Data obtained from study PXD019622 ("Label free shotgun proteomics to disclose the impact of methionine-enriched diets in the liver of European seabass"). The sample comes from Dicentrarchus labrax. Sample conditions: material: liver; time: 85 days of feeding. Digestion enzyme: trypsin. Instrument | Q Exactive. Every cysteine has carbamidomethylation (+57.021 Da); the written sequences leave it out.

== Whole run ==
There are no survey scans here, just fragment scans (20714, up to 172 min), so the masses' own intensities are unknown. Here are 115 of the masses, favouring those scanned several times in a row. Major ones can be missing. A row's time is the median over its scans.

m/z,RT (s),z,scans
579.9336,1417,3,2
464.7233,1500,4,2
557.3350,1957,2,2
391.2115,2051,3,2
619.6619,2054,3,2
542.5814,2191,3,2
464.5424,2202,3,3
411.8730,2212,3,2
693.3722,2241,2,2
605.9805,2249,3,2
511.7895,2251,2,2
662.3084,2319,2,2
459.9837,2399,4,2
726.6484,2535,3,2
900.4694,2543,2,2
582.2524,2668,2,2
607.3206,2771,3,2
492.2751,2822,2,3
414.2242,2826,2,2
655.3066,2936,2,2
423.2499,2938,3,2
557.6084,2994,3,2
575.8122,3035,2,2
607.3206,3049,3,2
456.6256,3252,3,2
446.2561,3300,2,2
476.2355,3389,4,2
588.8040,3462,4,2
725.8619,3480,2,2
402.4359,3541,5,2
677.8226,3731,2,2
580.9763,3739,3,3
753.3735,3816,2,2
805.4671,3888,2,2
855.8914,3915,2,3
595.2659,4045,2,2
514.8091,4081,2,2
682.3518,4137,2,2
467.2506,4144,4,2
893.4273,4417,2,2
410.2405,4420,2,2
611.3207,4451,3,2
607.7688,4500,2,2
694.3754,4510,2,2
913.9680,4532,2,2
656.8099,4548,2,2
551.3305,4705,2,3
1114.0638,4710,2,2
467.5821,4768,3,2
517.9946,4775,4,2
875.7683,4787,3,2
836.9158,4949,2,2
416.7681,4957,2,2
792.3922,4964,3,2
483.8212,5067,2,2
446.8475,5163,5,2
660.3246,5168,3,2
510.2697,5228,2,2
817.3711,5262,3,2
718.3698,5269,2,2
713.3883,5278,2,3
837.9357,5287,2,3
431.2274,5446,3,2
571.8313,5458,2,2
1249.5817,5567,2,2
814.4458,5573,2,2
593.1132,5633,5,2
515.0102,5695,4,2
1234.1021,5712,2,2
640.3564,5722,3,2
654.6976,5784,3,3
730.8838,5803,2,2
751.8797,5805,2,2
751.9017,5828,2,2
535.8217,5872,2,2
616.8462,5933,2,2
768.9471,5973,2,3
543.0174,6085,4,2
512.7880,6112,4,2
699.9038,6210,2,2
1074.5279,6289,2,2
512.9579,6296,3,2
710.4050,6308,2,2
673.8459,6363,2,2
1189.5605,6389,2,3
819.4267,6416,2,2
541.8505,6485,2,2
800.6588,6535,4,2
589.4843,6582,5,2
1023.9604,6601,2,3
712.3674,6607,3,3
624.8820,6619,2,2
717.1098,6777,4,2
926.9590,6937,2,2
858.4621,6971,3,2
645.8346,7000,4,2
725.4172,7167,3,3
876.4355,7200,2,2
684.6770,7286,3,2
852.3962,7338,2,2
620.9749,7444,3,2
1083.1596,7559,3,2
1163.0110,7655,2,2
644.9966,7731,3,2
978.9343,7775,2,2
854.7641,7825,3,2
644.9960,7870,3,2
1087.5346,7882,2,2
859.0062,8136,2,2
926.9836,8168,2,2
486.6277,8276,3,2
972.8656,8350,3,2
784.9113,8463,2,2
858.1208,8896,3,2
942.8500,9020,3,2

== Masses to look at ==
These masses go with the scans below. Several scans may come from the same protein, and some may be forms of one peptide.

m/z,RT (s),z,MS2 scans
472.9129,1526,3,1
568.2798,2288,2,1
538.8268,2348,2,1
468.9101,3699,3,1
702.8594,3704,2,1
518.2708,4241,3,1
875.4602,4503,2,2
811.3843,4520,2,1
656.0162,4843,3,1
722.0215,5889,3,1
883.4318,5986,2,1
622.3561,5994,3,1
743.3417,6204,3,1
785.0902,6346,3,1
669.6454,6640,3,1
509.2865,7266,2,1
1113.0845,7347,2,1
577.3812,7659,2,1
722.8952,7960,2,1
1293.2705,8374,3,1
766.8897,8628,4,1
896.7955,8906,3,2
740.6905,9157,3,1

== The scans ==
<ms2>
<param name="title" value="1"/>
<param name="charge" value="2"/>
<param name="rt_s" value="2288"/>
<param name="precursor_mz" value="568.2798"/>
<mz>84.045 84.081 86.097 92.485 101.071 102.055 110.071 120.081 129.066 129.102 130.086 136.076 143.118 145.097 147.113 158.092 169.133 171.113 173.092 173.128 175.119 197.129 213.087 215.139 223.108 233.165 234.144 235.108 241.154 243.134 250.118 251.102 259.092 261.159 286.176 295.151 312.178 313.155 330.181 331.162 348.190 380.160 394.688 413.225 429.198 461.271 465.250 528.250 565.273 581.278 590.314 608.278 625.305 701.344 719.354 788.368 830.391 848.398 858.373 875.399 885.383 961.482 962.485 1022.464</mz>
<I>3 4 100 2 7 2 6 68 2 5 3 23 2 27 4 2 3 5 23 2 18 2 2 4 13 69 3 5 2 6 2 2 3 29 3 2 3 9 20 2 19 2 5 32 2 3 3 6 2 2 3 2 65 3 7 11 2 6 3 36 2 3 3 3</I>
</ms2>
Identified fragments: 175.119 y1+ +R, 312.178 y2+ +H, 413.225 y3+ +T, 528.250 y4+ +D, 625.305 y5+ +P, 313.155 y5++, 788.368 y6+ +Y, 394.688 y6++, 875.399 y7+ +S, 1022.464 y8+ +F, 261.159 b2+ +LF, 348.190 b3+ +S, 158.092 y1-NH3+, 295.151 y2-NH3+, 608.278 y5-NH3+, 858.373 y7-NH3+, 429.198 y7-H2O++, 330.181 b3-H2O+, 233.165 a2+, 213.087 int(PD), 223.108 int(SY-CO), 235.108 int(FS), 251.102 int(SY), 86.097 imm(L/I), 110.071 imm(H), 120.081 imm(F), 136.076 imm(Y)
Candidates:
1. LFSYPDTHR (confidence 99%)
Protein: Catalase (cat, A0A8C4IF59)

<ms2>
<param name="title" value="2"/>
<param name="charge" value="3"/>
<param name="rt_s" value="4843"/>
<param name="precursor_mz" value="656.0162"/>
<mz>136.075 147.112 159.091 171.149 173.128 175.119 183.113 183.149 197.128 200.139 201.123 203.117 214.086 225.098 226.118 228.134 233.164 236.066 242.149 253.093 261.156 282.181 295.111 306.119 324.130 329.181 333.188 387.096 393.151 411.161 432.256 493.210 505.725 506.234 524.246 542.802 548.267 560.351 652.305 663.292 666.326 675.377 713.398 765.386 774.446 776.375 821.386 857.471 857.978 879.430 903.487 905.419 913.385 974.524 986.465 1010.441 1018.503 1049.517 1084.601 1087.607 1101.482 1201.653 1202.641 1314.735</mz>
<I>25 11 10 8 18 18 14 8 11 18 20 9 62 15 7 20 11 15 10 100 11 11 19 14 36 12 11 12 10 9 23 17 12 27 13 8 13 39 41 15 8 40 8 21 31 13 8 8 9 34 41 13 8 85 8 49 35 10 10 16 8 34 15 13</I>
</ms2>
Identified fragments: 175.119 y1+ +R, 333.188 y3+ +TG, 432.256 y4+ +V, 560.351 y5+ +K, 675.377 y6+ +D, 774.446 y7+ +V, 903.487 y8+ +E, 974.524 y9+ +A, 1087.607 y10+ +I, 1201.653 y11+ +N, 1314.735 y12+ +I, 857.471 y16++, 253.093 b2+ +DH, 324.130 b3+ +A, 411.161 b4+ +S, 524.246 b5+ +I, 652.305 b6+ +Q, 765.386 b7+ +I, 879.430 b8+ +N, 306.119 b3-H2O+, 393.151 b4-H2O+, 506.234 b5-H2O+, 225.098 a2+, 173.128 int(SI-CO), 183.113 int(SI-H2O), 200.139 int(IN-CO), 201.123 int(SI), 228.134 int(IN), 242.149 int(IQ), 329.181 int(SIQ), 857.978 y16++ 13C
Candidates:
1. DHASIQINIAEVDKVTGR (confidence 99%)
Protein: Small ribosomal subunit protein eS21 (A0A8C4DJ61)
Further peaks fit a co-eluting peptide: FM(ox)LELDGTENK (2+, m/z 656.81): 147.112 y1+, 261.156 y2+, 295.111 b2+, 548.267 y5+, 663.292 y6+, 776.375 y7+, 905.419 y8+, 1018.503 y9+

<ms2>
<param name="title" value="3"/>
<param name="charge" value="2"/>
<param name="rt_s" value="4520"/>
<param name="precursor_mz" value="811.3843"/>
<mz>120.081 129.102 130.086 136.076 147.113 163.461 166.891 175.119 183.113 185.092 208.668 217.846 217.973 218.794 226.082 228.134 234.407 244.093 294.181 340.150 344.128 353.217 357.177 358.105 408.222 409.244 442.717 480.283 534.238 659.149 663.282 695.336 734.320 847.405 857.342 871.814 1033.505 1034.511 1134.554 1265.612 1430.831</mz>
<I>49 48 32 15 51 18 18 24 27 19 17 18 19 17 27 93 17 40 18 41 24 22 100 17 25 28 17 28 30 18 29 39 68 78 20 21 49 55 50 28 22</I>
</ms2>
Identified fragments: 147.113 y1+ +K, 534.238 y4+ +EEE, 663.282 y5+ +E, 734.320 y6+ +A, 847.405 y7+ +L, 1033.505 y9+ +SV, 1134.554 y10+ +T, 228.134 b2+ +IN, 357.177 b3+ +E, 129.102 y1-H2O+, 130.086 y1-NH3+, 340.150 b3-NH3+, 226.082 int(NE-H2O), 244.093 int(NE), 1034.511 y9+ 13C
Candidates:
1. INEMTSVLAEEEEK (confidence 99%)
Protein: Myosin-10 (LOC127356306, A0A8C4I0B1)

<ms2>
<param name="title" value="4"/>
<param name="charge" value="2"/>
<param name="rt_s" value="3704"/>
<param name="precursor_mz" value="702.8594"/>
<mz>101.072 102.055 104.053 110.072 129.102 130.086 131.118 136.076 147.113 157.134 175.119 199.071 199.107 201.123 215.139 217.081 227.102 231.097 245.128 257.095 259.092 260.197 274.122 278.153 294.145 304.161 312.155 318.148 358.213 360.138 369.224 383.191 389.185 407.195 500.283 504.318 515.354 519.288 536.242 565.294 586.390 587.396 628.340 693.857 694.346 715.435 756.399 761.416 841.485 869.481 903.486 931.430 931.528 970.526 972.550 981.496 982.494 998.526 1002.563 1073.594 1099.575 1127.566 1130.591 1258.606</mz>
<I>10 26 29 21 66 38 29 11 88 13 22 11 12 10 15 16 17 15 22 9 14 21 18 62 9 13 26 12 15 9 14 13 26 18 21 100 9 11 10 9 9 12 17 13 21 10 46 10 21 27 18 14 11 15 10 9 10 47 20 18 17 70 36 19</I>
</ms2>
Identified fragments: 147.113 y1+ +K, 278.153 y2+ +M, 407.195 y3+ +E, 536.242 y4+ +E, 500.283 b4+, 628.340 b5+ +Q, 756.399 b6+ +Q, 869.481 b7+ +L, 998.526 b8+ +E, 1127.566 b9+ +E, 1258.606 b10+ +M, 129.102 y1-H2O+, 130.086 y1-NH3+, 389.185 y3-H2O+, 981.496 b8-NH3+, 841.485 a7+, 970.526 a8+, 1099.575 a9+, 693.857 p-H2O++, 694.346 p-NH3++, 101.072 imm(Q), 102.055 imm(E), 104.053 imm(M), 982.494 b8-NH3+ 13C
Candidates:
1. RTLEQQLEEMK (confidence 99%)
Protein: Myosin-10 (LOC127356306, A0A8C4I0B1)

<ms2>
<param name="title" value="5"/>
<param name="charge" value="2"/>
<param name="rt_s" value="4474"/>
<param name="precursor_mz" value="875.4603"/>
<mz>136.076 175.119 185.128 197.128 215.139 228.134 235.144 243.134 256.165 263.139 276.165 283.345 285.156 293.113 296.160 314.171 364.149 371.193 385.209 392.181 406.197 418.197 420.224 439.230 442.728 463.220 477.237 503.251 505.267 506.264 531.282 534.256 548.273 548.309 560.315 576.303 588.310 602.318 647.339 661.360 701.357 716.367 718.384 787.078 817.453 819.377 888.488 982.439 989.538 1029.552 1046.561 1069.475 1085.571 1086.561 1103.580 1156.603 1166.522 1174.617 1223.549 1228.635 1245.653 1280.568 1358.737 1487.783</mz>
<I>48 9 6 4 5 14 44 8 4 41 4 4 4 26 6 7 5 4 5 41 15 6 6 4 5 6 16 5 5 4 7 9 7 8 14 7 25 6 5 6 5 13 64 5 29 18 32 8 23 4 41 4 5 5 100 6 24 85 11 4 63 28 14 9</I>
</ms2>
Identified fragments: 175.119 y1+ +R, 276.165 y2+ +T, 560.315 y5+ +GLN, 661.360 y6+ +T, 718.384 y7+ +G, 817.453 y8+ +V, 888.488 y9+ +A, 989.538 y10+ +T, 1046.561 y11+ +G, 1103.580 y12+ +G, 1174.617 y13+ +A, 1245.653 y14+ +A, 1358.737 y15+ +L, 1487.783 y16+ +E, 263.139 b2+ +VY, 392.181 b3+ +E, 505.267 b4+ +L, 576.303 b5+ +A, 647.339 b6+ +A, 701.357 y7-NH3+, 1085.571 y12-H2O+, 1086.561 y12-NH3+, 1156.603 y13-H2O+, 1228.635 y14-NH3+, 235.144 a2+, 548.309 a5+, 185.128 int(LA), 215.139 int(EL-CO), 228.134 int(LN), 243.134 int(EL), 256.165 int(LAA), 285.156 int(GLN), 293.113 int(YE), 296.160 int(ELA-H2O), 314.171 int(ELA), 385.209 int(ELAA), 406.197 int(YEL), 477.237 int(YELA), 136.076 imm(Y)
Candidates:
1. VYELAAGGTAVGTGLNTR (confidence 99%)
Protein: Fumarate hydratase, mitochondrial (fh, A0A8P4K5Y6)

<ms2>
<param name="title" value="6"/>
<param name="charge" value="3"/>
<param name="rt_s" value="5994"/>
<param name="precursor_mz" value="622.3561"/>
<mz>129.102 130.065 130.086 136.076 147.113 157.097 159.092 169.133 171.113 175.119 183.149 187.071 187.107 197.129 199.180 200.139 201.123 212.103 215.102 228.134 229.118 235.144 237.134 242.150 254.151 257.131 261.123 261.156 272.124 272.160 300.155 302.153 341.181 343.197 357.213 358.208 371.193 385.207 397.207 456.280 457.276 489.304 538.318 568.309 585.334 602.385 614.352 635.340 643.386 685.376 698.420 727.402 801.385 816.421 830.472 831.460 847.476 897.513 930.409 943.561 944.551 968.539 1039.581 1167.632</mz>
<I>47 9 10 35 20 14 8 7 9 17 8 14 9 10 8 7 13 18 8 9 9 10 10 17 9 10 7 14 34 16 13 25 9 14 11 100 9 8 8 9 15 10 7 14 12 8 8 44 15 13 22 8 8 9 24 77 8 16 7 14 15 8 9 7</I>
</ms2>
Identified fragments: 147.113 y1+ +K, 261.156 y2+ +N, 358.208 y3+ +P, 457.276 y4+ +V, 585.334 y5+ +Q, 698.420 y6+ +I, 897.513 y8+ +AQ, 157.097 b2+ +VG, 272.124 b3+ +D, 371.193 b4+ +V, 727.402 b7+ +LKD, 968.539 b9+ +LQ, 1039.581 b10+ +A, 1167.632 b11+ +Q, 130.086 y1-NH3+, 341.181 y3-NH3+, 568.309 y5-NH3+, 129.102 a2+, 343.197 a4+, 357.213 int(LKD), 385.207 int(GDVL), 456.280 int(DVLK)
Candidates:
1. VGDVLKDLQAQIQVPNK (confidence 99%)
Protein: Transketolase (tktb, A0A8C4HB22)

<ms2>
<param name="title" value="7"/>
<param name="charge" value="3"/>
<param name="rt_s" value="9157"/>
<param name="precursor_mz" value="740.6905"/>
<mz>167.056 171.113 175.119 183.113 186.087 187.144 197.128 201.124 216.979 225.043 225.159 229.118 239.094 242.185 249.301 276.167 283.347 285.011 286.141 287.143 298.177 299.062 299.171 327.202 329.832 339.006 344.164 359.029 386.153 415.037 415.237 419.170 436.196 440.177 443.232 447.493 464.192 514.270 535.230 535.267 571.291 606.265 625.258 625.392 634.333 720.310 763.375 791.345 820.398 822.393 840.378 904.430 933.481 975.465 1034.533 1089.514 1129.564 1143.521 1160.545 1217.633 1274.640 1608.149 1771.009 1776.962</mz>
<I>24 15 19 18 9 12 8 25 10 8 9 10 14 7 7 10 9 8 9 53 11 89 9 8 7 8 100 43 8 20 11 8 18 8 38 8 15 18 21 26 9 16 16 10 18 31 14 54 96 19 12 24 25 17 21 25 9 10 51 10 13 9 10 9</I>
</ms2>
Identified fragments: 175.119 y1+ +R, 464.192 y3+ +CE, 535.230 y4+ +A, 606.265 y5+ +A, 720.310 y6+ +N, 791.345 y7+ +A, 904.430 y8+ +L, 975.465 y9+ +A, 1089.514 y10+ +N, 1160.545 y11+ +A, 287.143 b2+ +(ac)-ML, 344.164 b3+ +G, 443.232 b4+ +V, 514.270 b5+ +A, 571.291 b6+ +G, 1143.521 y11-NH3+, 415.237 a4+, 299.171 int(IAN)
Candidates:
1. (ac)-MLGVAGMTGSIANALANAACER (confidence 99%)
Protein: LIM domain-containing protein (lims1, A0A8P4KGQ2)

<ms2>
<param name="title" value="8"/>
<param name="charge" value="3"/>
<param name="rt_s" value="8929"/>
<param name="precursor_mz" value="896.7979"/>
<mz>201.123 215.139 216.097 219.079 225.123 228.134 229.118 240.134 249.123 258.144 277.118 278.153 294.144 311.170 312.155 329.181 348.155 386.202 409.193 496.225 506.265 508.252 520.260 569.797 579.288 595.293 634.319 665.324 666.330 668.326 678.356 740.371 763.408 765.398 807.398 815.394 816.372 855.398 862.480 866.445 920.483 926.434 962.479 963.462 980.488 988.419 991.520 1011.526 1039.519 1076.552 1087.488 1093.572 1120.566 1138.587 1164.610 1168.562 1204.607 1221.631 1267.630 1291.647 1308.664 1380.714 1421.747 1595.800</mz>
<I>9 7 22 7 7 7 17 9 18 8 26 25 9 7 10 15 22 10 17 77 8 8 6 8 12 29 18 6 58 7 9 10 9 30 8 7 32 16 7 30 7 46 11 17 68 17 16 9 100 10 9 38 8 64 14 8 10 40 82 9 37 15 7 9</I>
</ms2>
Identified fragments: 278.153 y2+ +MK, 409.193 y3+ +M, 496.225 y4+ +S, 595.293 y5+ +V, 666.330 y6+ +A, 765.398 y7+ +V, 866.445 y8+ +T, 980.488 y9+ +N, 1093.572 y10+ +L, 1164.610 y11+ +A, 1221.631 y12+ +G, 1308.664 y13+ +S, 1421.747 y14+ +L, 277.118 b2+ +FE, 348.155 b3+ +A, 740.371 b7+, 855.398 b8+ +D, 926.434 b9+ +A, 1039.519 b10+ +L, 520.260 b10++, 1138.587 b11+ +V, 569.797 b11++, 1267.630 b12+ +E, 634.319 b12++, 1380.714 b13+ +L, 1595.800 b16+ +SGA, 963.462 y9-NH3+, 1076.552 y10-NH3+, 1204.607 y12-NH3+, 1291.647 y13-NH3+, 1120.566 b11-H2O+, 249.123 a2+, 1011.526 a10+, 201.123 int(LS), 216.097 int(NT), 219.079 int(SM), 228.134 int(LN), 229.118 int(VE), 240.134 int(LSG-H2O), 258.144 int(LSG), 311.170 int(LNT-H2O), 329.181 int(LNT), 386.202 int(NTVA)
Candidates:
1. FEALAAHDALVELSGALNTVAVSMMK (confidence 99%)
Protein: Fumarate hydratase, mitochondrial (fh, A0A8P4K5Y6)

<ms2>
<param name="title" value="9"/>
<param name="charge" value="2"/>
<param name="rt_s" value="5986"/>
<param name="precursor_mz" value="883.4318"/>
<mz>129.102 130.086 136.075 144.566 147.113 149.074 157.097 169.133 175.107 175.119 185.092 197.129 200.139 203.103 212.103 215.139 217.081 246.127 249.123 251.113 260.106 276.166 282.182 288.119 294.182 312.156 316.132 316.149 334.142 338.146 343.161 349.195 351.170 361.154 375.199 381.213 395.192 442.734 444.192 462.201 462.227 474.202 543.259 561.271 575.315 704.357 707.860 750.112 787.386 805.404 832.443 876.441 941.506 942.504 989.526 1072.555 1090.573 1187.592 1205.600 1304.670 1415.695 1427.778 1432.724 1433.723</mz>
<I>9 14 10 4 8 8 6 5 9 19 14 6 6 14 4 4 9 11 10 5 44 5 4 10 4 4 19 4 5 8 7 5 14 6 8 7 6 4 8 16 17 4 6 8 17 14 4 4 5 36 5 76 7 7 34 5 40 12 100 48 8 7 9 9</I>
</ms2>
Identified fragments: 175.119 y1+ +R, 375.199 y3+ +AE, 462.227 y4+ +S, 575.315 y5+ +L, 704.357 y6+ +E, 805.404 y7+ +T, 876.441 y8+ +A, 989.526 y9+ +L, 1090.573 y10+ +T, 1205.600 y11+ +D, 1304.670 y12+ +V, 1432.724 y13+ +Q, 203.103 b2+ +TT, 334.142 b3+ +M, 462.201 b4+ +Q, 561.271 b5+ +V, 1072.555 y10-H2O+, 1187.592 y11-H2O+, 1415.695 y13-NH3+, 707.860 y13-H2O++, 185.092 b2-H2O+, 316.132 b3-H2O+, 444.192 b4-H2O+, 543.259 b5-H2O+, 175.107 a2+, 197.129 int(TL-H2O), 215.139 int(TL), 217.081 int(DT), 260.106 int(MQ), 288.119 int(SAE), 316.149 int(VDT), 343.161 int(QVD), 361.154 int(TMQ), 474.202 int(MQVD), 1433.723 y13+ 13C
Candidates:
1. TTMQVDTLATELSAER (confidence 99%)
Protein: Myosin-10 (LOC127356306, A0A8C4I0B1)

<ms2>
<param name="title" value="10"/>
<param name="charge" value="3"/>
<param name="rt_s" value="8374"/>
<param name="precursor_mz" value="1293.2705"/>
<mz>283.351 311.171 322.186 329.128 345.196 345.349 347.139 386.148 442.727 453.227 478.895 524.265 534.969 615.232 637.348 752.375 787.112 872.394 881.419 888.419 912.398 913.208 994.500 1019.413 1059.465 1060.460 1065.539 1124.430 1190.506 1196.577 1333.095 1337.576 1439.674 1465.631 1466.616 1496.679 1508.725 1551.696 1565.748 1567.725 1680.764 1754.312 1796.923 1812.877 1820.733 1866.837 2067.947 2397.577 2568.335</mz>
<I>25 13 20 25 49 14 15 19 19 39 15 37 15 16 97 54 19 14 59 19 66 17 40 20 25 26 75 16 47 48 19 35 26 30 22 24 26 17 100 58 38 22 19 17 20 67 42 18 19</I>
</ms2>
Identified fragments: 322.186 y2+ +FR, 453.227 y3+ +M, 524.265 y4+ +A, 637.348 y5+ +L, 752.375 y6+ +D, 881.419 y7+ +E, 994.500 y8+ +L, 1065.539 y9+ +A, 1196.577 y10+ +M, 1508.725 y13+ +PSQ, 1565.748 y14+ +G, 1680.764 y15+ +D, 1866.837 y17+ +GE, 888.419 b9+, 1333.095 b27-NH3++, 329.128 int(SQM-H2O), 347.139 int(SQM)
Candidates:
1. MGAISQSNVNLVGSHCGVSIGEDGPSQMALEDLAMFR (confidence 85%)
Protein: Transketolase (tktb, A0A8C4HB22)

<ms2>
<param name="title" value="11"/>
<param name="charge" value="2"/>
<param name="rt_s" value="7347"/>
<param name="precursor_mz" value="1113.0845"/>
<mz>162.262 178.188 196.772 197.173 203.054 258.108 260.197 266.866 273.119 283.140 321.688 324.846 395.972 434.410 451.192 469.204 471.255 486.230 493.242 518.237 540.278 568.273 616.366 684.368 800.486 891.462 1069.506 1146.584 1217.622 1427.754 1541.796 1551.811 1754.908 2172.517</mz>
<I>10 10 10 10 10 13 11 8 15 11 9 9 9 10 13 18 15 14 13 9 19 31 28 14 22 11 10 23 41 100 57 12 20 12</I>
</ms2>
Identified fragments: 260.197 y2+ +IK, 616.366 y5+ +QEV, 800.486 y7+ +AI, 1146.584 y10+ +CAD, 1217.622 y11+ +A, 1427.754 y13+ +PL, 1541.796 y14+ +N, 1754.908 y17+ +GGV, 471.255 b5+, 684.368 b8+ +GGV, 568.273 b7-NH3+, 258.108 int(QE), 273.119 int(SNA)
Candidates:
1. VVSNAGGVNPLACADAIQEVIK (confidence 90%)
Protein: Uncharacterized protein (lratb.1, A0A8P4G4U9)

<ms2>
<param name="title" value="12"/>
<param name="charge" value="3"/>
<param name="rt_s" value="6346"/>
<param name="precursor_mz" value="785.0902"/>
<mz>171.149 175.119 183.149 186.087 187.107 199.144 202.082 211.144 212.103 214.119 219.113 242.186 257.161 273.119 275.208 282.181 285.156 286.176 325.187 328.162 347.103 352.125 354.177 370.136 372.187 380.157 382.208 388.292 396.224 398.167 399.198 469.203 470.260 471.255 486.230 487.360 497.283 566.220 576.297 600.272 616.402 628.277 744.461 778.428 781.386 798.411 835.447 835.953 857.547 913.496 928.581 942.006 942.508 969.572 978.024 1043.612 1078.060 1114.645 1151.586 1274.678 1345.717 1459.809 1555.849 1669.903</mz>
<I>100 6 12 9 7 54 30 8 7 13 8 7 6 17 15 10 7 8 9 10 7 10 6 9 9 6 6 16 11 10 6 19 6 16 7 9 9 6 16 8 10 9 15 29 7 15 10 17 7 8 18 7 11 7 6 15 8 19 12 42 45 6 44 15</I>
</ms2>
Relative to scan 11, the neutral mass is about 128.09 Da heavier. Recurring here: that scan's b5+. Moved by the same mass: that scan's y2+ to 388.292 (y3+ here), y5+ to 744.461 (y6+ here), y7+ to 928.581 (y8+ here), y10+ to 1274.678 (y11+ here), y11+ to 1345.717 (y12+ here).
Identified fragments: 275.208 y2+ +KK, 388.292 y3+ +I, 487.360 y4+ +V, 616.402 y5+ +E, 744.461 y6+ +Q, 857.547 y7+ +I, 928.581 y8+ +A, 1043.612 y9+ +D, 1114.645 y10+ +A, 1274.678 y11+ +C, 1345.717 y12+ +A, 1555.849 y14+ +PL, 778.428 y14++, 1669.903 y15+ +N, 835.447 y15++, 913.496 y17++ +GV, 942.006 y18++ +G, 1078.060 y21++ +SNA, 199.144 b2+ +VV, 286.176 b3+ +S, 471.255 b5+ +NA, 798.411 b9+, 382.208 b4-H2O+, 781.386 b9-NH3+, 171.149 a2+, 183.149 int(PL-CO), 186.087 int(NA), 187.107 int(VS), 202.082 int(SN), 211.144 int(PL), 212.103 int(NP), 214.119 int(VN), 242.186 int(IK), 273.119 int(SNA), 282.181 int(PLA), 285.156 int(AGGV), 325.187 int(NPL), 328.162 int(GGVN), 347.103 int(CAD), 372.187 int(VSNA), 396.224 int(NPLA), 470.260 int(IQEV), 628.277 int(PLACAD), 835.953 y15++ 13C, 942.508 y18++ 13C
Candidates:
1. VVSNAGGVNPLACADAIQEVIKK (confidence 99%)
Protein: Uncharacterized protein (lratb.1, A0A8P4G4U9)

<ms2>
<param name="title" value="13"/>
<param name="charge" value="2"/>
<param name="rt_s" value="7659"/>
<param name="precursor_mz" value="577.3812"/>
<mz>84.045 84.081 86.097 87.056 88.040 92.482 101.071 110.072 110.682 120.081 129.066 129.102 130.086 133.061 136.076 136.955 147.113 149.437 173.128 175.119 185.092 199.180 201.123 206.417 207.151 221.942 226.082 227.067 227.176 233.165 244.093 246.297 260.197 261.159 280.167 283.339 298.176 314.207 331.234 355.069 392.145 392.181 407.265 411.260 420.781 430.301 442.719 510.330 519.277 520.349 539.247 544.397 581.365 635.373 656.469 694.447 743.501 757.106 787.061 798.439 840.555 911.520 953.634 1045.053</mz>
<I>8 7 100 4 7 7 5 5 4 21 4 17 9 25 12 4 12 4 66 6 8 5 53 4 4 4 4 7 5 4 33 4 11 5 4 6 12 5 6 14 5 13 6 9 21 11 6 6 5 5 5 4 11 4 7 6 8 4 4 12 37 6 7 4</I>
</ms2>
Identified fragments: 147.113 y1+ +K, 260.197 y2+ +L, 331.234 y3+ +A, 430.301 y4+ +V, 656.469 y6+ +LI, 743.501 y7+ +S, 840.555 y8+ +P, 420.781 y8++, 953.634 y9+ +I, 201.123 b2+ +SI, 314.207 b3+ +I, 411.260 b4+ +P, 129.102 y1-H2O+, 130.086 y1-NH3+, 173.128 a2+, 185.092 int(PS), 199.180 int(II-CO), 227.176 int(II), 280.167 int(IPS-H2O), 298.176 int(IPS), 510.330 int(PSLIV), 581.365 int(PSLIVA), 84.081 imm(K-NH3), 86.097 imm(L/I)
Candidates:
1. SIIPSLIVALK (confidence 99%)
Protein: Importin 4 (A0A8C4E1N5)

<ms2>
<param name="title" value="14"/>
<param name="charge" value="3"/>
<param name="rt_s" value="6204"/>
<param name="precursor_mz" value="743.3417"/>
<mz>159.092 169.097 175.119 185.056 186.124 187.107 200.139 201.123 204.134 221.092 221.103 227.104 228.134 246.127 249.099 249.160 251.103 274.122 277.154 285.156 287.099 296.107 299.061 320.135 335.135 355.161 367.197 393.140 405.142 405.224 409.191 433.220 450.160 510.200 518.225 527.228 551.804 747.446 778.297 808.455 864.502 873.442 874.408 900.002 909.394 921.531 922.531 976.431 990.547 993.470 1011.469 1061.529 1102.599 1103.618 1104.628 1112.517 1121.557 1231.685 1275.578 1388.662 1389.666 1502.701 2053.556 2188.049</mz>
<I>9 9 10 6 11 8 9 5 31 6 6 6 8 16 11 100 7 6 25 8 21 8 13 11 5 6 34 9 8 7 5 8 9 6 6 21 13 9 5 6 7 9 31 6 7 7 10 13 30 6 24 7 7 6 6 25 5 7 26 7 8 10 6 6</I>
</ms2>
Identified fragments: 204.134 y2+ +GK, 367.197 y3+ +Y, 527.228 y4+ +C, 874.408 y7+ +SFL, 1011.469 y8+ +H, 1112.517 y9+ +T, 1275.578 y10+ +Y, 1388.662 y11+ +L, 1502.701 y12+ +N, 976.431 y16++, 277.154 b2+ +LY, 186.124 y2-H2O+, 187.107 y2-NH3+, 510.200 y4-NH3+, 249.160 a2+, 200.139 int(NL-CO), 221.092 int(YG), 228.134 int(NL), 246.127 int(LC-CO), 274.122 int(LC), 287.099 int(GND), 335.135 int(YGN), 393.140 int(NDY), 450.160 int(YGND), 1389.666 y11+ 13C
Candidates:
1. LYGNDYNLYTHSFLCYGK (confidence 99%)
Protein: Ectonucleoside triphosphate diphosphohydrolase 1 (entpd1, A0A8C4HEC3)

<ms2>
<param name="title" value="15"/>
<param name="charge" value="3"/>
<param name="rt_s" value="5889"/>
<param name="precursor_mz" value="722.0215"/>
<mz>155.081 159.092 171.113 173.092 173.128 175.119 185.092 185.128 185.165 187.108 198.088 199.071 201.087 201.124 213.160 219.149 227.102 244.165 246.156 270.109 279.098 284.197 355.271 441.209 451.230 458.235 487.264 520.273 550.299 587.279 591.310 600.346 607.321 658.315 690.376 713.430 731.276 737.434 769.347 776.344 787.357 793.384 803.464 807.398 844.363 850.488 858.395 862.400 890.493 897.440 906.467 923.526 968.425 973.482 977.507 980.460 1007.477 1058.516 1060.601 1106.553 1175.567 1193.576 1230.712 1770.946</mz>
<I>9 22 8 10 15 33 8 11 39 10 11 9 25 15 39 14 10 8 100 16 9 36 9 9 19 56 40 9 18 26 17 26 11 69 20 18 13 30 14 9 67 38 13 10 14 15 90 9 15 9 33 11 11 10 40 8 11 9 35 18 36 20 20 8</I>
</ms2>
Identified fragments: 175.119 y1+ +R, 246.156 y2+ +A, 458.235 y4+ +PD, 587.279 y5+ +E, 658.315 y6+ +A, 787.357 y7+ +E, 858.395 y8+ +A, 1058.516 y10+ +SL, 451.230 b4+, 550.299 b5+ +V, 607.321 b6+ +G, 793.384 b8+ +GE, 906.467 b9+ +L, 977.507 b10+ +A, 1106.553 b11+ +E, 1193.576 b12+ +S, 441.209 y4-NH3+, 769.347 y7-H2O+, 1175.567 b12-H2O+, 187.108 a2+, 173.092 int(AE-CO), 173.128 int(SL-CO), 185.128 int(LA), 201.087 int(AE), 201.124 int(SL), 227.102 int(EP)
Candidates:
1. VDVHVGGELAESLAEAEPDAR (confidence 99%)
Protein: Uncharacterized protein (lratb.1, A0A8P4G4U9)

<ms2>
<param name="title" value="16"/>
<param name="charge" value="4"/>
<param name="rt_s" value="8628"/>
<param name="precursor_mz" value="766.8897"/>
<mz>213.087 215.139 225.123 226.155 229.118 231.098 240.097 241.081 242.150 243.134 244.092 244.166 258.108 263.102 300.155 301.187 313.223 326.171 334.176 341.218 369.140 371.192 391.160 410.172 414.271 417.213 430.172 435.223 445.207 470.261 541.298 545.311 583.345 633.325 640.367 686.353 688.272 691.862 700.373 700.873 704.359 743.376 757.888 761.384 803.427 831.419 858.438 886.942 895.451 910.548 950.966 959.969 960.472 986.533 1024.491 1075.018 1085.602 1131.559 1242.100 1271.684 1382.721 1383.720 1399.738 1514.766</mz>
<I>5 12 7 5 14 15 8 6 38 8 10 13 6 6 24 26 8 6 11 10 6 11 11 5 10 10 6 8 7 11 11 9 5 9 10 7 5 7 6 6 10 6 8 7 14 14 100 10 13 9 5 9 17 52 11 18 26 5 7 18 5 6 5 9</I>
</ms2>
Identified fragments: 244.166 y2+ +PK, 301.187 y3+ +G, 414.271 y4+ +L, 545.311 y5+ +M, 761.384 y7+ +SE, 858.438 y8+ +P, 986.533 y9+ +K, 1085.602 y10+ +V, 1271.684 y11+ +W, 1399.738 y12+ +Q, 700.373 y12++, 1514.766 y13+ +D, 757.888 y13++, 831.419 y14++ +F, 895.451 y15++ +Q, 959.969 y16++ +E, 1024.491 y17++ +E, 1075.018 y18++ +T, 1131.559 y19++ +L, 242.150 b3+ +AVA, 341.218 b4+ +V, 470.261 b5+ +E, 583.345 b6+ +L, 640.367 b7+ +G, 803.427 b8+ +Y, 226.155 y2-H2O+, 743.376 y7-H2O+, 1382.721 y12-NH3+, 691.862 y12-NH3++, 886.942 y15-NH3++, 950.966 y16-H2O++, 313.223 a4+, 213.087 int(TE-H2O), 215.139 int(LT), 225.123 int(EL-H2O), 229.118 int(VE), 231.098 int(TE), 240.097 int(EQ-H2O), 243.134 int(EL), 244.092 int(DQ), 258.108 int(EQ), 263.102 int(FD), 300.155 int(AVE), 334.176 int(LGY), 391.160 int(QFD), 430.172 int(DQW), 435.223 int(GYLT), 700.873 y12++ 13C, 960.472 y16++ 13C, 1383.720 y12-NH3+ 13C
Candidates:
1. AVAVELGYLTEEQFDQWVKPSEMLGPK (confidence 99%)
Protein: Fumarate hydratase, mitochondrial (fh, A0A8P4K5Y6)

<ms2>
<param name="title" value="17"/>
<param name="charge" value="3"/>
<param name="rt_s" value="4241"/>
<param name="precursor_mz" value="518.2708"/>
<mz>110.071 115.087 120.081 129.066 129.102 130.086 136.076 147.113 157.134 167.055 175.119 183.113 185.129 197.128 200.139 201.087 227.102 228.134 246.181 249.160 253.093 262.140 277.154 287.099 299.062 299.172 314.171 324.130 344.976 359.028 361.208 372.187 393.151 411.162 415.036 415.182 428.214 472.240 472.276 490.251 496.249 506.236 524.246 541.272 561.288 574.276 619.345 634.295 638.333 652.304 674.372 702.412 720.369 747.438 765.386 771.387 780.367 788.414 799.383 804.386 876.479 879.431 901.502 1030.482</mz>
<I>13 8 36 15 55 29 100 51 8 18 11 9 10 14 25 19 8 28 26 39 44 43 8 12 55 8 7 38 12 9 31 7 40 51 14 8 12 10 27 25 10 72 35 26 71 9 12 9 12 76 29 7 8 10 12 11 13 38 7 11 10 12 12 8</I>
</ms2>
Relative to scan 2, the neutral mass is about 413.24 Da lighter. Shared peaks include that scan's b2+, b3+, b4+, b5+, b6+, b7+ and b8+. Moved by the same mass: that scan's y5+ to 147.113 (y1+ here), y6+ to 262.140 (y2+ here), y7+ to 361.208 (y3+ here), y8+ to 490.251 (y4+ here), y9+ to 561.288 (y5+ here).
Identified fragments: 147.113 y1+ +K, 262.140 y2+ +D, 361.208 y3+ +V, 490.251 y4+ +E, 561.288 y5+ +A, 674.372 y6+ +I, 788.414 y7+ +N, 901.502 y8+ +I, 253.093 b2+ +DH, 324.130 b3+ +A, 411.162 b4+ +S, 524.246 b5+ +I, 652.304 b6+ +Q, 765.386 b7+ +I, 879.431 b8+ +N, 129.102 y1-H2O+, 130.086 y1-NH3+, 472.240 y4-H2O+, 771.387 y7-NH3+, 393.151 b4-H2O+, 506.236 b5-H2O+, 634.295 b6-H2O+, 496.249 a5+, 157.134 int(IA-CO), 185.129 int(IA), 200.139 int(IN-CO), 201.087 int(AE), 228.134 int(IN), 299.172 int(NIA), 314.171 int(IAE), 415.182 int(AEVD), 428.214 int(NIAE), 110.071 imm(H)
Candidates:
1. DHASIQINIAEVDK (confidence 99%)
Protein: Small ribosomal subunit protein eS21 (A0A8C4DJ61)

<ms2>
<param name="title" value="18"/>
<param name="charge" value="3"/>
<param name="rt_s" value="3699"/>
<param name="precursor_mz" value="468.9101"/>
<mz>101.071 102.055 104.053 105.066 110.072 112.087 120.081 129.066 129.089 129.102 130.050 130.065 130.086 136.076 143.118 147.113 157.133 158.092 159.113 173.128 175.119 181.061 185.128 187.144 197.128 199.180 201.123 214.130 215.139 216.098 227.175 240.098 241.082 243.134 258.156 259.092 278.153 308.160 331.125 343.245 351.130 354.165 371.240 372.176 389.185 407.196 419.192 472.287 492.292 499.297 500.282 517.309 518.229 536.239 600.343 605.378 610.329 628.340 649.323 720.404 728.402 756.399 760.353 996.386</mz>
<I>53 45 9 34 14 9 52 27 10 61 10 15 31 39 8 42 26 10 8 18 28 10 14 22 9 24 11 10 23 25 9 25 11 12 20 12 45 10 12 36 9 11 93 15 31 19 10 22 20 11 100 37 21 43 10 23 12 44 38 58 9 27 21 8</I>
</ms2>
Same neutral mass as scan 4, at another charge and at about the same time. Recurring here: scan 4's b4+, b5+, b6+, y1+, y2+, y3+ and y4+.
Identified fragments: 147.113 y1+ +K, 278.153 y2+ +M, 407.196 y3+ +E, 536.239 y4+ +E, 649.323 y5+ +L, 258.156 b2+ +RT, 371.240 b3+ +L, 500.282 b4+ +E, 628.340 b5+ +Q, 756.399 b6+ +Q, 129.102 y1-H2O+, 130.086 y1-NH3+, 389.185 y3-H2O+, 518.229 y4-H2O+, 760.353 y6-NH3+, 610.329 b5-H2O+, 343.245 a3+, 472.287 a4+, 600.343 a5+, 728.402 a6+, 187.144 int(TL-CO), 197.128 int(TL-H2O), 215.139 int(TL), 241.082 int(EE-H2O), 243.134 int(LE), 259.092 int(EE), 354.165 int(LEE-H2O), 372.176 int(LEE), 101.071 imm(Q), 102.055 imm(E), 104.053 imm(M), 112.087 imm(R-NH3)
Candidates:
1. RTLEQQLEEMK (confidence 99%)
Protein: Myosin-10 (LOC127356306, A0A8C4I0B1)
Further peaks fit a co-eluting peptide: SQDLGFIR (2+, m/z 468.25): 175.119 y1+, 216.098 b2+, 331.125 b3+, 492.292 y4+, 605.378 y5+, 720.404 y6+

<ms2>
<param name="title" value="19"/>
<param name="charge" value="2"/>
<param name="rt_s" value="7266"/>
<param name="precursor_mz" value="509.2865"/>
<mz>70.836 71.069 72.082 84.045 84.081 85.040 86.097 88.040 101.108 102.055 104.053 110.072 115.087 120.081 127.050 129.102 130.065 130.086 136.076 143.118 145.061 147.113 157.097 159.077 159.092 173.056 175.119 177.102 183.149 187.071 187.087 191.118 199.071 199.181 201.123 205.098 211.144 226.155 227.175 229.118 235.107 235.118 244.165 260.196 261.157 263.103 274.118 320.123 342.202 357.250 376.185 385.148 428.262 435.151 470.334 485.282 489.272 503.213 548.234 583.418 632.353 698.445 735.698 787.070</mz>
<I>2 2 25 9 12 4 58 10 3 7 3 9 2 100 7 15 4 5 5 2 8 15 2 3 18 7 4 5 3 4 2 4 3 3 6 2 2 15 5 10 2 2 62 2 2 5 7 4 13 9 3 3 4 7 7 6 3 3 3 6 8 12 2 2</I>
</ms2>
Identified fragments: 147.113 y1+ +K, 244.165 y2+ +P, 357.250 y3+ +L, 470.334 y4+ +L, 583.418 y5+ +I, 698.445 y6+ +D, 173.056 b2+ +DG, 320.123 b3+ +F, 435.151 b4+ +D, 548.234 b5+ +I, 129.102 y1-H2O+, 130.086 y1-NH3+, 226.155 y2-H2O+, 88.040 a1+, 145.061 a2+, 177.102 int(GF-CO), 183.149 int(LP-CO), 199.181 int(IL-CO), 201.123 int(DI-CO), 205.098 int(GF), 211.144 int(LP), 227.175 int(IL), 229.118 int(DI), 235.107 int(FD-CO), 263.103 int(FD), 342.202 int(DIL), 376.185 int(FDI), 489.272 int(FDIL), 84.081 imm(K-NH3), 86.097 imm(L/I), 101.108 imm(K), 120.081 imm(F)
Candidates:
1. DGFDILLPK (confidence 99%)
Protein: Adenylosuccinate lyase (adsl, A0A8P4KE20)

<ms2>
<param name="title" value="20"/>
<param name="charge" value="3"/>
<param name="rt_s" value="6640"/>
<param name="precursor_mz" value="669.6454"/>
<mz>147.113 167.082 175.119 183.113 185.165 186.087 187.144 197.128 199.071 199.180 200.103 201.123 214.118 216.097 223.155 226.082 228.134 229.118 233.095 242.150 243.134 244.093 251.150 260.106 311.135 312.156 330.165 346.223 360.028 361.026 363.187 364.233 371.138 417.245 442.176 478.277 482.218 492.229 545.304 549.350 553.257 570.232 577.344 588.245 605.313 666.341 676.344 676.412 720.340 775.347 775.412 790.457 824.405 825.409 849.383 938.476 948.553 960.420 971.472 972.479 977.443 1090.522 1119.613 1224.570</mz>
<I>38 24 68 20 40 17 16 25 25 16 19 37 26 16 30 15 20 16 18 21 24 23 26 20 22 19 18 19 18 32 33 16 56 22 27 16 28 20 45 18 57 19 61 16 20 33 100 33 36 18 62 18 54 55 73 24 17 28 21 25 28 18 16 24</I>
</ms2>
Identified fragments: 147.113 y1+ +K, 363.187 y3+ +SE, 492.229 y4+ +E, 605.313 y5+ +L, 720.340 y6+ +D, 849.383 y7+ +E, 977.443 y8+ +Q, 1090.522 y9+ +L, 588.245 b5+, 960.420 y8-NH3+, 371.138 b3-H2O+, 442.176 b4-H2O+, 570.232 b5-H2O+, 233.095 a2+, 312.156 int(LSE-H2O), 330.165 int(LSE)
Candidates:
1. EMQAQLSELQEDLESEK (confidence 99%)
Protein: Myosin-10 (LOC127356306, A0A8C4I0B1)
Further peaks fit a co-eluting peptide: LNAGEVVVGDGGYVMQLER (3+, m/z 669.34): 175.119 y1+, 228.134 b2+, 417.245 y3+, 545.304 y4+, 676.344 y5+, 775.412 y6+, 938.476 y7+, 1224.570 y11+

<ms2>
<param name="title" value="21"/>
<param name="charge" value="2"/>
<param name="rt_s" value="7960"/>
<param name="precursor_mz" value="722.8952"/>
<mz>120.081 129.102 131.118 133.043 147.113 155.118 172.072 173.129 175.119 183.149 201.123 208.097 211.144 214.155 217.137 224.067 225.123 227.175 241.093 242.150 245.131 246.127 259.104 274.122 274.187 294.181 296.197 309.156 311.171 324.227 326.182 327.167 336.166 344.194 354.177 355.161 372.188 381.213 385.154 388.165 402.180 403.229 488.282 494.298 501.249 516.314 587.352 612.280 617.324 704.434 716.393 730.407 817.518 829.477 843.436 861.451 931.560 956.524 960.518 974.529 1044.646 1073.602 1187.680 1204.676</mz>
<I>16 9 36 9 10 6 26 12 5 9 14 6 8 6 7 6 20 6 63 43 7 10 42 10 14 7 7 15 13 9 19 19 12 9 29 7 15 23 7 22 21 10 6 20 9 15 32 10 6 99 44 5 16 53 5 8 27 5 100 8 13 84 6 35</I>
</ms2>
Identified fragments: 175.119 y1+ +R, 403.229 y3+ +VE, 960.518 y8+, 1073.602 y9+ +I, 372.188 b4+, 354.177 b4-H2O+, 355.161 b4-NH3+, 344.194 a4+
Candidates:
1. SGLNINSISRVER (confidence 30%)
Protein: Methionine--tRNA ligase, cytoplasmic (mars1, A0A8C4E5P4), if the peptide is right
Further peaks fit a co-eluting peptide: LQCLNIPILSFK (2+, m/z 723.41): 147.113 y1+, 242.150 b2+, 294.181 y2+, 381.213 y3+, 402.180 b3+, 494.298 y4+, 704.434 y6+, 817.518 y7+, 931.560 y8+, 1044.646 y9+, 1204.676 y10+

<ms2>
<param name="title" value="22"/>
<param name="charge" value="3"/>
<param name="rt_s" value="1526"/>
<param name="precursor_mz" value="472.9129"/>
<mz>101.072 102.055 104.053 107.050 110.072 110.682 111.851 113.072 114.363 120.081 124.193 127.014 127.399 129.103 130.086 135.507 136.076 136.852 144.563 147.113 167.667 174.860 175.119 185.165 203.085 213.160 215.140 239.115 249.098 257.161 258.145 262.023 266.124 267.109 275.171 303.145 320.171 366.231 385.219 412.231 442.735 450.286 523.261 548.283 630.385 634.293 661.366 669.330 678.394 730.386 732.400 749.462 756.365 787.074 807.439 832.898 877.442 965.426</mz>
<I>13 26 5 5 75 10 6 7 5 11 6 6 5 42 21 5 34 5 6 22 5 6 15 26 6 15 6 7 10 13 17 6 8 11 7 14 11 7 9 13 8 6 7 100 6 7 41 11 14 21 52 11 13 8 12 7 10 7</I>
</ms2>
Identified fragments: 147.113 y1+ +K, 275.171 y2+ +Q, 412.231 y3+ +H, 669.330 y5+ +EQ, 756.365 y6+ +S, 320.171 b2+ +YR, 548.283 b4+ +LD, 661.366 b5+ +L, 877.442 b7+ +SE, 129.103 y1-H2O+, 130.086 y1-NH3+, 257.161 y2-H2O+, 258.145 y2-NH3+, 523.261 y4-NH3+, 303.145 b2-NH3+, 730.386 b6-H2O+, 266.124 int(QH), 385.219 int(RLD), 101.072 imm(Q), 102.055 imm(E), 110.072 imm(H), 136.076 imm(Y)
Candidates:
1. YRLDLSEQHQK (confidence 99%)
Protein: Signal transducer and activator of transcription (LOC127373061, A0A8P4KMN0)

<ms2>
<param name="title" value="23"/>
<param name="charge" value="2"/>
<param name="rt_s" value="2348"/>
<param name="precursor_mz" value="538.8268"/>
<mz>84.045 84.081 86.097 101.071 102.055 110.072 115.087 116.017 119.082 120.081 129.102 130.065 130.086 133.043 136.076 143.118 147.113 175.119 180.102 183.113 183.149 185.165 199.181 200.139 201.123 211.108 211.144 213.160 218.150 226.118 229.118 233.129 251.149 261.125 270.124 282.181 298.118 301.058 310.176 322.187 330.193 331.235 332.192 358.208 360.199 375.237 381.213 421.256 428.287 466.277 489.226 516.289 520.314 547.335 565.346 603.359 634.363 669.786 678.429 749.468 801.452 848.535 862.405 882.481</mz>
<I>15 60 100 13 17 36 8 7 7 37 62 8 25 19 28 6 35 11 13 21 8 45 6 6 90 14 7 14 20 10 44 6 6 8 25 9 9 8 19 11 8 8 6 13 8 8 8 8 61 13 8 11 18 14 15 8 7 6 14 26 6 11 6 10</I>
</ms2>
Identified fragments: 147.113 y1+ +K, 218.150 y2+ +A, 331.235 y3+ +L, 428.287 y4+ +P, 565.346 y5+ +H, 678.429 y6+ +L, 749.468 y7+ +A, 375.237 y7++, 848.535 y8+ +V, 229.118 b2+ +EV, 129.102 y1-H2O+, 130.086 y1-NH3+, 200.139 y2-H2O+, 211.108 b2-H2O+, 310.176 b3-H2O+, 381.213 b4-H2O+, 102.055 a1+, 201.123 a2+, 183.149 int(PL-CO), 211.144 int(PL), 251.149 int(LH), 282.181 int(PLA), 322.187 int(ALH), 421.256 int(VALH), 84.045 imm(E-H2O), 84.081 imm(K-NH3), 86.097 imm(L/I), 110.072 imm(H)
Candidates:
1. EVVALHPLAK (confidence 99%)
Protein: Abhydrolase domain-containing protein 12 (A0A8C4NZ91)

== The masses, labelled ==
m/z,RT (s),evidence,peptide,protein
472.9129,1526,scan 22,YRLDLSEQHQK,Signal transducer and activator of transcription (A0A8P4KMN0)
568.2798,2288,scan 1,LFSYPDTHR,cat
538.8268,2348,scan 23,EVVALHPLAK,Abhydrolase domain-containing protein 12 (A0A8C4NZ91)
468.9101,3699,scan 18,RTLEQQLEEMK,Myosin-10 (A0A8C4I0B1)
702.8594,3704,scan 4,RTLEQQLEEMK,Myosin-10 (A0A8C4I0B1)
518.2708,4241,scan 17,DHASIQINIAEVDK,Small ribosomal subunit protein eS21 (A0A8C4DJ61)
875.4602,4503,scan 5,VYELAAGGTAVGTGLNTR,"Fumarate hydratase, mitochondrial (A0A8P4K5Y6)"
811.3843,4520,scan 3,INEMTSVLAEEEEK,Myosin-10 (A0A8C4I0B1)
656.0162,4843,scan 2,DHASIQINIAEVDKVTGR,Small ribosomal subunit protein eS21 (A0A8C4DJ61)
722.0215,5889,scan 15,VDVHVGGELAESLAEAEPDAR,lratb.1
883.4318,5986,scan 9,TTMQVDTLATELSAER,Myosin-10 (A0A8C4I0B1)
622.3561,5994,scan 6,VGDVLKDLQAQIQVPNK,tktb
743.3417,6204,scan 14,LYGNDYNLYTHSFLCYGK,entpd1
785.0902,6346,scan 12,VVSNAGGVNPLACADAIQEVIKK,lratb.1
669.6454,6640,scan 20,EMQAQLSELQEDLESEK,Myosin-10 (A0A8C4I0B1)
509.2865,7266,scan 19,DGFDILLPK,adsl
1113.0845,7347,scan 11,VVSNAGGVNPLACADAIQEVIK,lratb.1
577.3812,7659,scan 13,SIIPSLIVALK,Importin 4 (A0A8C4E1N5)
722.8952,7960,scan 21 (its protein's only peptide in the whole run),SGLNINSISRVER (only a guess),"mars1, if the peptide is right (rests on one peptide)"
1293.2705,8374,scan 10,MGAISQSNVNLVGSHCGVSIGEDGPSQMALEDLAMFR,tktb
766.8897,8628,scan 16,AVAVELGYLTEEQFDQWVKPSEMLGPK,"Fumarate hydratase, mitochondrial (A0A8P4K5Y6)"
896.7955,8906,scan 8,FEALAAHDALVELSGALNTVAVSMMK,"Fumarate hydratase, mitochondrial (A0A8P4K5Y6)"
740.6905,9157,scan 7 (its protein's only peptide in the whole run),(ac)-MLGVAGMTGSIANALANAACER,lims1 (rests on one peptide)

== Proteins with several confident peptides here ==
- Scans 2 and 17: 2 peptides of Small ribosomal subunit protein eS21 (A0A8C4DJ61). These scans cover residues 66-83 of its 121 residues.
- Scans 3, 4, 9, 18 and 20: 4 peptides of Myosin-10 (LOC127356306, A0A8C4I0B1). These scans cover residues 1039-1052, 1146-1162, 1566-1576 and 1793-1808 of its 2011 residues.
- Scans 5, 8 and 16: 3 peptides of Fumarate hydratase, mitochondrial (fh, A0A8P4K5Y6). These scans cover residues 258-275, 301-326 and 473-499 of its 499 residues.
- Scans 6 and 10: 2 peptides of Transketolase (tktb, A0A8C4HB22). These scans cover residues 270-286 and 406-442 of its 629 residues.
- Scans 11, 12 and 15: 3 peptides of Uncharacterized protein (lratb.1, A0A8P4G4U9). These scans cover residues 124-146 and 491-511 of its 648 residues.